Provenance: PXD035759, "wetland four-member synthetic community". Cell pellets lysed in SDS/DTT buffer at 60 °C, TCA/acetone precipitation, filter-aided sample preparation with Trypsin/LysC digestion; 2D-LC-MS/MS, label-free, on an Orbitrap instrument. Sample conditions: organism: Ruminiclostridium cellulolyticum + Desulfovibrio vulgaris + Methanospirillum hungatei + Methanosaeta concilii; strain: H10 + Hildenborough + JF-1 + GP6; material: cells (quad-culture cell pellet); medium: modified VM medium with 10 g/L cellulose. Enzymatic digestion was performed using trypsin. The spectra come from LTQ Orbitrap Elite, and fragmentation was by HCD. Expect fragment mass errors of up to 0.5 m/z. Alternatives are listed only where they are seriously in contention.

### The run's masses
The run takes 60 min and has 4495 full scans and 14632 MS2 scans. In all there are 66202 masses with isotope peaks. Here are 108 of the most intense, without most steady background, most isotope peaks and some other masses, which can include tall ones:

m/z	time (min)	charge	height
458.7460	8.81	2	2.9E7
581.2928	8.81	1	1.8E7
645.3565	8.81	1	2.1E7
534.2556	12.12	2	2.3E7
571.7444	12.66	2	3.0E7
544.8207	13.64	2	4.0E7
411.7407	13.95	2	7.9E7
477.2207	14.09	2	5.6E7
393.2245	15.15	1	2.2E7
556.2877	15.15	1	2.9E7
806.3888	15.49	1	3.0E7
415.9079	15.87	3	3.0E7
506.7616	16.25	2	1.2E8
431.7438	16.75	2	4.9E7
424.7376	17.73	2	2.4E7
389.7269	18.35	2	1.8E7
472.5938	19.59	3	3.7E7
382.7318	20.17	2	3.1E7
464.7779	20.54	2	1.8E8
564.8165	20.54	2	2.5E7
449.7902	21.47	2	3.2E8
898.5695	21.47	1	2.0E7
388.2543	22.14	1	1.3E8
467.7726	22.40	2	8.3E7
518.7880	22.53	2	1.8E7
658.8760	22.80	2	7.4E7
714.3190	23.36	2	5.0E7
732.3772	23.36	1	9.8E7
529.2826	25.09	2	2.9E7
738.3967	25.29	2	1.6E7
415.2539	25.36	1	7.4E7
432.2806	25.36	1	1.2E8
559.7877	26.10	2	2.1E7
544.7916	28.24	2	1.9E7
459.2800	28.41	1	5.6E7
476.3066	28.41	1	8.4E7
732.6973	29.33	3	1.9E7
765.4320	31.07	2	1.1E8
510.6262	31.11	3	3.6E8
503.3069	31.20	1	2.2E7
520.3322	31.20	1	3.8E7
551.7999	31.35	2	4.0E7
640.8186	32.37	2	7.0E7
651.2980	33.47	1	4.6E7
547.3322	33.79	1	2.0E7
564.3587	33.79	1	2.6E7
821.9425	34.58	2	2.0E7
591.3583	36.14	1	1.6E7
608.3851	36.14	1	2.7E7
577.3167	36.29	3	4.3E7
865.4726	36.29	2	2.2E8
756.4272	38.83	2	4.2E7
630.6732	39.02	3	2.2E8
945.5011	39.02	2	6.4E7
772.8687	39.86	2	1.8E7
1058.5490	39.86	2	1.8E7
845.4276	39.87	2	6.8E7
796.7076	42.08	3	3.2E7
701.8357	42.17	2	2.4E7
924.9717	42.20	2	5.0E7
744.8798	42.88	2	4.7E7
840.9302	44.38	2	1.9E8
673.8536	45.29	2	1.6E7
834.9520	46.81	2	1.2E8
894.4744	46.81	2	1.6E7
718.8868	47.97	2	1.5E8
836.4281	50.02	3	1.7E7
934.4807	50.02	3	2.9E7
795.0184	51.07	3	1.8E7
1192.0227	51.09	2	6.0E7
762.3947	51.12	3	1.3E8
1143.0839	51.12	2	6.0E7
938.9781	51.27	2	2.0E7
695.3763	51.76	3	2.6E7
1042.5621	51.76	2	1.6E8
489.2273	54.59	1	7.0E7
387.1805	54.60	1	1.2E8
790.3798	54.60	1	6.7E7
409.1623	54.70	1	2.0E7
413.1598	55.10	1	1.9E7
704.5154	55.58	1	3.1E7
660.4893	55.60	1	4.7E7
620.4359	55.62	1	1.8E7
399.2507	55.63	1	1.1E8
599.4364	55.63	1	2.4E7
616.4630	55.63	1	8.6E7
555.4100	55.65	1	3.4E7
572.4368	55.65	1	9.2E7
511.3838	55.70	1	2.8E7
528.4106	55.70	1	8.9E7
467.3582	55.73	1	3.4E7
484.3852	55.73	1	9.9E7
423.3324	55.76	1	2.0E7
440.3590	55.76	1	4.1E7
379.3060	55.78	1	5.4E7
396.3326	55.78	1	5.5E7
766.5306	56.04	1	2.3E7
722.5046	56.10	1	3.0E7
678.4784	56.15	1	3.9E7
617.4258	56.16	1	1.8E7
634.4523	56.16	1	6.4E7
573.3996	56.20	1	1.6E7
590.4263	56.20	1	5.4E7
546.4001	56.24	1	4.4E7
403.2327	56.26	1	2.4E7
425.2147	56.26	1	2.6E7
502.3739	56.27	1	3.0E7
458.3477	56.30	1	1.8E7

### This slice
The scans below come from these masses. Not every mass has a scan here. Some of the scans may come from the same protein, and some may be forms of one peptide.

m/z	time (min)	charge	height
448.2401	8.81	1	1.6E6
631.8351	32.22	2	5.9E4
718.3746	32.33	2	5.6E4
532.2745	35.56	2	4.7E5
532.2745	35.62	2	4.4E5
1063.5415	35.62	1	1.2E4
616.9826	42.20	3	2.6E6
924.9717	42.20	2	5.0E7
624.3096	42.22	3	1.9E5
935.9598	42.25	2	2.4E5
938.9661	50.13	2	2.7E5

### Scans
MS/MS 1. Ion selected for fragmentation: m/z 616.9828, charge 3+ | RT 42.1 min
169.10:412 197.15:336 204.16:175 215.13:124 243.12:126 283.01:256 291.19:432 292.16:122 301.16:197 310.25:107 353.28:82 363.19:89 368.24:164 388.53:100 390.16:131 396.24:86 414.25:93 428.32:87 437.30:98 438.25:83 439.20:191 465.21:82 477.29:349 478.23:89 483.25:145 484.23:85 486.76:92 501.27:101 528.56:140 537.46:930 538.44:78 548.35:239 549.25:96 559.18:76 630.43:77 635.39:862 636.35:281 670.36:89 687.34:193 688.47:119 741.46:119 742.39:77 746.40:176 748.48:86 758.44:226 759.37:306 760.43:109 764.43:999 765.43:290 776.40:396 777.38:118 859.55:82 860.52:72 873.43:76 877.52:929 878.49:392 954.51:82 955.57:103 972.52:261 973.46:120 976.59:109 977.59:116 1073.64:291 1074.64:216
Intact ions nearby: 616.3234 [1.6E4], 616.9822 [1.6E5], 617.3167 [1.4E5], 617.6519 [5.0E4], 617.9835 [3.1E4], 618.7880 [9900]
Peak identities: 204.16 -> y2, 291.19 -> y3, 390.16 -> y4, 477.29 -> y5, 548.35 -> y6, 635.39 -> y7, 764.43 -> y8, 877.52 -> y9, 439.20 -> y9++, 976.59 -> y10, 1073.64 -> y11, 537.46 -> y11++, 301.16 -> b3, 414.25 -> b4, 501.27 -> b5, 776.40 -> b8, 873.43 -> b9, 437.30 -> b9++, 972.52 -> b10, 486.76 -> b10++, 746.40 -> y8-H2O, 169.10 -> b2-H2O, 396.24 -> b4-H2O, 483.25 -> b5-H2O, 630.43 -> b6-H2O, 758.44 -> b8-H2O, 759.37 -> b8-NH3, 428.32 -> b9-H2O++, 954.51 -> b10-H2O, 478.23 -> y5 iso1, 549.25 -> y6 iso1, 636.35 -> y7 iso1, 760.43 -> b8-NH3 iso1, 765.43 -> y8 iso1, 777.38 -> b8 iso1, 878.49 -> y9 iso1, 973.46 -> b10 iso1, 1074.64 -> y11 iso1
Putative peptide: EGNLSFGAPVLESASVSGK - 99%
Source protein: Large ribosomal subunit protein bL21 (rplU, B8I176)

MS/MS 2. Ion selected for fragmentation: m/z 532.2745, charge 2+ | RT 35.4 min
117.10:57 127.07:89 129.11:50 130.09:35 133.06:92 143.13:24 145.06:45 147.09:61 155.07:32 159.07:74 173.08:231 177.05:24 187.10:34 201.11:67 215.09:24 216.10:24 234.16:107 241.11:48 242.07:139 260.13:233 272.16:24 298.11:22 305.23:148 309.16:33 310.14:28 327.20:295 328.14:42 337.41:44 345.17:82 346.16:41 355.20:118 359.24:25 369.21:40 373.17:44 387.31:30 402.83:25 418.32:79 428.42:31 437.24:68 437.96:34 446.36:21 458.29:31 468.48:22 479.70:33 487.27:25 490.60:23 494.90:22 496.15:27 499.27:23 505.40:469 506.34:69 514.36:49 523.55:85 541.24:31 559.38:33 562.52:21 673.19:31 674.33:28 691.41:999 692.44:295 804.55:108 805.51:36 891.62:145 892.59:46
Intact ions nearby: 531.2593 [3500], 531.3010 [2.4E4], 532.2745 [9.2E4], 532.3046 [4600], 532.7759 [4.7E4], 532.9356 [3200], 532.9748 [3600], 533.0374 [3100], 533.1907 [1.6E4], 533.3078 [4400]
Peak identities: 147.09 -> y1, 234.16 -> y2, 305.23 -> y3, 418.32 -> y4, 505.40 -> y5, 691.41 -> y6, 804.55 -> y7, 891.62 -> y8, 173.08 -> b2, 260.13 -> b3, 373.17 -> b4, 559.38 -> b5, 129.11 -> y1-H2O, 487.27 -> y5-H2O, 155.07 -> b2-H2O, 242.07 -> b3-H2O, 355.20 -> b4-H2O, 541.24 -> b5-H2O, 145.06 -> a2, 345.17 -> a4, 523.55 -> parent-H2O++, 159.07 -> Imm-W, 506.34 -> y5 iso1, 692.44 -> y6 iso1, 805.51 -> y7 iso1, 892.59 -> y8 iso1
Putative peptide: GDSLWSIASK - 99%
Source protein: Peptidoglycan-binding LysM (Ccel_1692, B8I2Q0)

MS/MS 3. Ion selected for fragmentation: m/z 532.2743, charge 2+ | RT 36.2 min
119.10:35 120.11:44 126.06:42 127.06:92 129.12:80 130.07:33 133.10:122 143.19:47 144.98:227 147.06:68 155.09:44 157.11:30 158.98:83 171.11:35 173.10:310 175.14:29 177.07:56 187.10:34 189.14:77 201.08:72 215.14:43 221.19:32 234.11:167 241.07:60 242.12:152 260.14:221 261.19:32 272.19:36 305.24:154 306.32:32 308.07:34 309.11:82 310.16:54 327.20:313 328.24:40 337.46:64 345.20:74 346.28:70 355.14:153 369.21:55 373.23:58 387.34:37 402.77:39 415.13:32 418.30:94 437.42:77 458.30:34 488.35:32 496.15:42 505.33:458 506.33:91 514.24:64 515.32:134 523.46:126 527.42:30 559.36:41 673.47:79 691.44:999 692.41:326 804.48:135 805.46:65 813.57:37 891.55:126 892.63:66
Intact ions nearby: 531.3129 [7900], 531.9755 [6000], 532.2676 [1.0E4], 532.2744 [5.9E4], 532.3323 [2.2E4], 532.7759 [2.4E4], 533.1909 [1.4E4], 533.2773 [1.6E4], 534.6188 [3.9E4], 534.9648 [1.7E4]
Same precursor as scan 2. Recurring here: that scan's y1, y2, y3, y4, y5, y6, y7 and y8.
Peak identities: 147.06 -> y1, 234.11 -> y2, 305.24 -> y3, 418.30 -> y4, 505.33 -> y5, 691.44 -> y6, 804.48 -> y7, 402.77 -> y7++, 891.55 -> y8, 173.10 -> b2, 260.14 -> b3, 373.23 -> b4, 559.36 -> b5, 129.12 -> y1-H2O, 488.35 -> y5-NH3, 673.47 -> y6-H2O, 155.09 -> b2-H2O, 242.12 -> b3-H2O, 355.14 -> b4-H2O, 144.98 -> a2, 345.20 -> a4, 523.46 -> parent-H2O++, 506.33 -> y5 iso1, 692.41 -> y6 iso1, 805.46 -> y7 iso1, 892.63 -> y8 iso1
Putative peptide: GDSLWSIASK - 99%
Source protein: Peptidoglycan-binding LysM (Ccel_1692, B8I2Q0)

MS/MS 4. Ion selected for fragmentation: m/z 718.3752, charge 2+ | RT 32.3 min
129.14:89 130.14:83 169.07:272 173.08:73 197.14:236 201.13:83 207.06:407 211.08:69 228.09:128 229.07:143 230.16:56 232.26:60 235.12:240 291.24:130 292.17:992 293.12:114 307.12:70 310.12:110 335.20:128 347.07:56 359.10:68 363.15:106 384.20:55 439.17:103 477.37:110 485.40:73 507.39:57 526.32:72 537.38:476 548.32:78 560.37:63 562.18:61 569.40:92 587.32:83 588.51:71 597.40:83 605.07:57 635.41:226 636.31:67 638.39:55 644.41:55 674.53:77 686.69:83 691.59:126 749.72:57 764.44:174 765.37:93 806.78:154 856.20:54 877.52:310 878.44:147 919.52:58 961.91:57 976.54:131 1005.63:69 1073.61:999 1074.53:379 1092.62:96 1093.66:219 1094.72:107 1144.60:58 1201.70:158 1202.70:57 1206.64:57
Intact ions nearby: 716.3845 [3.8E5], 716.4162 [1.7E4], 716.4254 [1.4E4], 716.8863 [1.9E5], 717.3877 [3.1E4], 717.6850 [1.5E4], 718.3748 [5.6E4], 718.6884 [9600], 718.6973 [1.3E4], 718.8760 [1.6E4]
Compared with scan 1, this peptide measures about 413.19 Da lighter. The peaks in common include scan 1's y5, y6, y7, y8, y9, y10, y11 and y11++. Shifted by that mass: scan 1's b8 to 363.15 (b4 here).
Peak identities: 291.24 -> y3, 477.37 -> y5, 548.32 -> y6, 635.41 -> y7, 764.44 -> y8, 877.52 -> y9, 976.54 -> y10, 1073.61 -> y11, 537.38 -> y11++, 1144.60 -> y12, 1201.70 -> y13, 235.12 -> b2, 292.17 -> b3, 363.15 -> b4, 129.14 -> y1-H2O, 207.06 -> a2, 335.20 -> a4, 644.41 -> a7, 636.31 -> y7 iso1, 765.37 -> y8 iso1, 878.44 -> y9 iso1, 1074.53 -> y11 iso1, 1202.70 -> y13 iso1
Putative peptide: SFGAPVLESASVSGK - 99%
Source protein: Large ribosomal subunit protein bL21 (rplU, B8I176)

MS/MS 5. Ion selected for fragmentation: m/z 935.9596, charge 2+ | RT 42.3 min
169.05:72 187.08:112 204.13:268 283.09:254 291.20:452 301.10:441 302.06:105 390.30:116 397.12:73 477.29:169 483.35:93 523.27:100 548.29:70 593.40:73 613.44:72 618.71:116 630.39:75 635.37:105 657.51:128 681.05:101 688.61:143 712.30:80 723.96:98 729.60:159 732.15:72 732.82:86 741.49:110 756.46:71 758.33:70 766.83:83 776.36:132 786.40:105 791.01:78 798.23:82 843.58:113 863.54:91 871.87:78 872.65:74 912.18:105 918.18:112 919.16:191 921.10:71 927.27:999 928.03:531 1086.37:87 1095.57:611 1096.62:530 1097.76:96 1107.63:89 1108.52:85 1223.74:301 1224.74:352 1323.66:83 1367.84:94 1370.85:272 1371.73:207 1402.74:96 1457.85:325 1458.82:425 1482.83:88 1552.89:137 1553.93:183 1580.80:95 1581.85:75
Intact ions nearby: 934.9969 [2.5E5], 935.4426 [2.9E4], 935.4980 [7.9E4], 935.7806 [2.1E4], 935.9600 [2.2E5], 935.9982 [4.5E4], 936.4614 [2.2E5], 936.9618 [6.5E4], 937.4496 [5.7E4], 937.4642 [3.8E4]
Relative to scan 1, the neutral mass is about 21.98 Da heavier. Recurring here: scan 1's b3, b8, y2, y3, y4, y5, y6 and y7. Moved by the same mass: scan 1's y8 to 786.40, y11 to 1095.57.
Peak identities: 204.13 -> y2, 291.20 -> y3, 390.30 -> y4, 477.29 -> y5, 548.29 -> y6, 635.37 -> y7, 786.40 -> y8, 1095.57 -> y11, 1223.74 -> y13, 1370.85 -> y14, 1457.85 -> y15, 729.60 -> y15++, 871.87 -> y18++, 187.08 -> b2, 301.10 -> b3, 776.36 -> b8, 1323.66 -> b13, 1580.80 -> b16, 169.05 -> b2-H2O, 283.09 -> b3-H2O, 397.12 -> b4-NH3, 483.35 -> b5-H2O, 630.39 -> b6-H2O, 758.33 -> b8-H2O, 927.27 -> parent-H2O++, 1096.62 -> y11 iso1, 1371.73 -> y14 iso1, 1581.85 -> b16 iso1
Putative peptide: EGNLSFGAPVLESASVSGK + a sodium ion in place of a proton (+21.982 Da) (site open) - 90%
Source protein: Large ribosomal subunit protein bL21 (rplU, B8I176)

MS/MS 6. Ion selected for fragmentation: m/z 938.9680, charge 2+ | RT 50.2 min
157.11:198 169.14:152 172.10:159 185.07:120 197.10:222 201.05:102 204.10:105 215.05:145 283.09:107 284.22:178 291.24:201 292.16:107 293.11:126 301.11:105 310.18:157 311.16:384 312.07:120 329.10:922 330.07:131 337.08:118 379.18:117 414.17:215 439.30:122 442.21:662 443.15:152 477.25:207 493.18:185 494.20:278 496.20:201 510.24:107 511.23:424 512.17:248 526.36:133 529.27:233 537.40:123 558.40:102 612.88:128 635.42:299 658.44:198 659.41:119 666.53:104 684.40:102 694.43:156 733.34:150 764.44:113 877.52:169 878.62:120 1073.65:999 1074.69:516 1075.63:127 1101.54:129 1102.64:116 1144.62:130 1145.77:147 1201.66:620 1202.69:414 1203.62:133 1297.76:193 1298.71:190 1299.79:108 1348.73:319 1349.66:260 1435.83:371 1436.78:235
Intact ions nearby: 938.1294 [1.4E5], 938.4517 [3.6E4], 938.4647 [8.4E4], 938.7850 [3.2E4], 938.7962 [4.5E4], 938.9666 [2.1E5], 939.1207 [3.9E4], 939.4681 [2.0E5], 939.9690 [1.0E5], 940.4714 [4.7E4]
Compared with scan 1, the neutral mass is about 27.99 Da heavier. The peaks in common include scan 1's y3, y5, y7, y8, y9, y9++, y11 and y11++. Shifted by that mass: that scan's b3 to 329.10, b4 to 442.21, b5 to 529.27.
Peak identities: 204.10 -> y2, 291.24 -> y3, 477.25 -> y5, 635.42 -> y7, 764.44 -> y8, 877.52 -> y9, 439.30 -> y9++, 1073.65 -> y11, 537.40 -> y11++, 1144.62 -> y12, 1201.66 -> y13, 1348.73 -> y14, 1435.83 -> y15, 215.05 -> b2, 329.10 -> b3, 442.21 -> b4, 529.27 -> b5, 733.34 -> b7, 197.10 -> b2-H2O, 311.16 -> b3-H2O, 511.23 -> b5-H2O, 301.11 -> a3, 414.17 -> a4, 443.15 -> b4 iso1, 878.62 -> y9 iso1, 1074.69 -> y11 iso1, 1202.69 -> y13 iso1, 1349.66 -> y14 iso1, 1436.78 -> y15 iso1
Putative peptide: (fo)-EGNLSFGAPVLESASVSGK - 85%
Source protein: Large ribosomal subunit protein bL21 (rplU, B8I176)

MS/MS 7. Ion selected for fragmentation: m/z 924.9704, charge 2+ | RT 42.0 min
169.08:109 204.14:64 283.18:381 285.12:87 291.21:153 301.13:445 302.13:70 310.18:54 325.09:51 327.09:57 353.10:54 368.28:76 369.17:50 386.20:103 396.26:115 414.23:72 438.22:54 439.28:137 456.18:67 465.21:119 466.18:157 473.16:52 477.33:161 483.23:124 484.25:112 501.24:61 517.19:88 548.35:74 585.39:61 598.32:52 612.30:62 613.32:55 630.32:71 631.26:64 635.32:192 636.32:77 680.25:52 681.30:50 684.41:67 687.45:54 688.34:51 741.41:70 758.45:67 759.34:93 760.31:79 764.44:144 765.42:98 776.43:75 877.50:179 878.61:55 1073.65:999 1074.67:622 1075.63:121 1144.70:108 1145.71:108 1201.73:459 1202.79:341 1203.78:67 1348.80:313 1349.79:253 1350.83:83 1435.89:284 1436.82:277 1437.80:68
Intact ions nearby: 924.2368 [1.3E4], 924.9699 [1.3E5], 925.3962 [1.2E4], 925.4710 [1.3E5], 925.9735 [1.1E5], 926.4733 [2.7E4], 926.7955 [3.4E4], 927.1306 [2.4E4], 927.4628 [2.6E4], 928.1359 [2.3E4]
Same neutral mass as scan 1, in a different charge state and at about the same time. Recurring here: that scan's y3, y5, y6, y7, y8, y9, y9++ and y11.
Peak identities: 204.14 -> y2, 291.21 -> y3, 477.33 -> y5, 548.35 -> y6, 635.32 -> y7, 764.44 -> y8, 877.50 -> y9, 439.28 -> y9++, 1073.65 -> y11, 1144.70 -> y12, 1201.73 -> y13, 1348.80 -> y14, 1435.89 -> y15, 301.13 -> b3, 414.23 -> b4, 501.24 -> b5, 776.43 -> b8, 169.08 -> b2-H2O, 283.18 -> b3-H2O, 396.26 -> b4-H2O, 483.23 -> b5-H2O, 630.32 -> b6-H2O, 687.45 -> b7-H2O, 758.45 -> b8-H2O, 759.34 -> b8-NH3, 386.20 -> a4, 636.32 -> y7 iso1, 878.61 -> y9 iso1, 1074.67 -> y11 iso1, 1202.79 -> y13 iso1, 1349.79 -> y14 iso1, 1436.82 -> y15 iso1
Putative peptide: EGNLSFGAPVLESASVSGK - 99%
Source protein: Large ribosomal subunit protein bL21 (rplU, B8I176)

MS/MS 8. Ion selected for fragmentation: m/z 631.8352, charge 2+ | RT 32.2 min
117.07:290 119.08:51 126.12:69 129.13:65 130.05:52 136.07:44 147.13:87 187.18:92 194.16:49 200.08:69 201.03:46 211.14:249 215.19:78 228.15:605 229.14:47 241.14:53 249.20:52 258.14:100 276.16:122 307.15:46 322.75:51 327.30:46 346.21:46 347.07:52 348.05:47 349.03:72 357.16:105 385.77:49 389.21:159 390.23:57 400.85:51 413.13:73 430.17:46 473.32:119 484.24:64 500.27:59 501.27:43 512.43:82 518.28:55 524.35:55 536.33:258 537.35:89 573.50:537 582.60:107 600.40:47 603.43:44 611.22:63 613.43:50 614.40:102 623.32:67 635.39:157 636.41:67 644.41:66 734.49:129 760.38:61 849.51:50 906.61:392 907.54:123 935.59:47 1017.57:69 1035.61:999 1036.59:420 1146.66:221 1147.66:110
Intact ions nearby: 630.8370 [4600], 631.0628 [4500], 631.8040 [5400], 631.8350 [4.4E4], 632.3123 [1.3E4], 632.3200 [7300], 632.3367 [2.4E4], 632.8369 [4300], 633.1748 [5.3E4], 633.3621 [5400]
Peak identities: 147.13 -> y1, 276.16 -> y2, 389.21 -> y3, 536.33 -> y4, 635.39 -> y5, 734.49 -> y6, 849.51 -> y7, 906.61 -> y8, 1035.61 -> y9, 582.60 -> y10++, 228.15 -> b2, 357.16 -> b3, 129.13 -> y1-H2O, 258.14 -> y2-H2O, 1017.57 -> y9-H2O, 1146.66 -> y10-NH3, 573.50 -> y10-H2O++, 211.14 -> b2-NH3, 611.22 -> b6-NH3, 200.08 -> a2, 600.40 -> a6, 390.23 -> y3 iso1, 537.35 -> y4 iso1, 636.41 -> y5 iso1, 907.54 -> y8 iso1, 1036.59 -> y9 iso1, 1147.66 -> y10-NH3 iso1
Putative peptide: VQEGDVVFLEK - 99%
Source protein: Large ribosomal subunit protein bL21 (rplU, B8I176)

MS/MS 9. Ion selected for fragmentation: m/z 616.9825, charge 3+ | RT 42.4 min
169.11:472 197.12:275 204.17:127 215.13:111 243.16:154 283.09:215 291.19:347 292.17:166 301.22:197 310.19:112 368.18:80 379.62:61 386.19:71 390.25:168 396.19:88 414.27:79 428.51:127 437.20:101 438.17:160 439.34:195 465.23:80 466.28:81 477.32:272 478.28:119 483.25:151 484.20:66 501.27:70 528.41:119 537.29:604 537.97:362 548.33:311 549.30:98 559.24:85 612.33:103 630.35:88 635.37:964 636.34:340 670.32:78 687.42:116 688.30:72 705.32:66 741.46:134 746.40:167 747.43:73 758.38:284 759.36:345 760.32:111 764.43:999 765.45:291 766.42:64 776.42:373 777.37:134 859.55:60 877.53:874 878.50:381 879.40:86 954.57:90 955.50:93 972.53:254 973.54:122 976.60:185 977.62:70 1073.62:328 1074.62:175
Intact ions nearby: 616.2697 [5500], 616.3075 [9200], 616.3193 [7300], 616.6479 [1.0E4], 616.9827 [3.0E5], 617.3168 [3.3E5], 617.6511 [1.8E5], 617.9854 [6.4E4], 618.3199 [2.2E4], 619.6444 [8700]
The same neutral mass as scan 7, in a different charge state and at about the same time. Recurring here: that scan's y3, y5, y6, y7, y8, y9, y9++ and y11.
Peak identities: 204.17 -> y2, 291.19 -> y3, 390.25 -> y4, 477.32 -> y5, 548.33 -> y6, 635.37 -> y7, 764.43 -> y8, 877.53 -> y9, 439.34 -> y9++, 976.60 -> y10, 1073.62 -> y11, 537.29 -> y11++, 301.22 -> b3, 414.27 -> b4, 501.27 -> b5, 705.32 -> b7, 776.42 -> b8, 437.20 -> b9++, 972.53 -> b10, 746.40 -> y8-H2O, 859.55 -> y9-H2O, 528.41 -> y11-H2O++, 169.11 -> b2-H2O, 283.09 -> b3-H2O, 396.19 -> b4-H2O, 483.25 -> b5-H2O, 630.35 -> b6-H2O, 758.38 -> b8-H2O, 759.36 -> b8-NH3, 386.19 -> a4, 478.28 -> y5 iso1, 549.30 -> y6 iso1, 636.34 -> y7 iso1, 760.32 -> b8-NH3 iso1, 765.45 -> y8 iso1, 777.37 -> b8 iso1, 878.50 -> y9 iso1, 973.54 -> b10 iso1, 977.62 -> y10 iso1, 1074.62 -> y11 iso1
Putative peptide: EGNLSFGAPVLESASVSGK - 99%
Source protein: Large ribosomal subunit protein bL21 (rplU, B8I176)

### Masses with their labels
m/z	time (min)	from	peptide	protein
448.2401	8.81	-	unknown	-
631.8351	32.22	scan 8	VQEGDVVFLEK	rplU
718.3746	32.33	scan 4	SFGAPVLESASVSGK	rplU
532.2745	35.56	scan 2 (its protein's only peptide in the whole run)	GDSLWSIASK	Peptidoglycan-binding LysM (B8I2Q0) (rests on one peptide)
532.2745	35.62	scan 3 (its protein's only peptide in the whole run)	GDSLWSIASK	Peptidoglycan-binding LysM (B8I2Q0) (rests on one peptide)
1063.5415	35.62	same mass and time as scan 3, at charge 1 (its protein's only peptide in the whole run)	GDSLWSIASK	Peptidoglycan-binding LysM (B8I2Q0) (rests on one peptide)
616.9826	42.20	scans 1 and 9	EGNLSFGAPVLESASVSGK	rplU
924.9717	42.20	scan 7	EGNLSFGAPVLESASVSGK	rplU
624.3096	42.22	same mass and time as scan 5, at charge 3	EGNLSFGAPVLESASVSGK and a sodium ion in place of a proton (+21.982 Da), position not fixed by the fragments	rplU
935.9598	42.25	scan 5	EGNLSFGAPVLESASVSGK with a sodium ion in place of a proton (+21.982 Da); the site is not settled	rplU
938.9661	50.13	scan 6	(fo)-EGNLSFGAPVLESASVSGK	rplU

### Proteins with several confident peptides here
- Scans 1, 4, 5, 6, 7, 8 and 9: 3 peptides of Large ribosomal subunit protein bL21 (rplU, B8I176). These scans cover residues 14-24 and 44-62 of its 103 residues.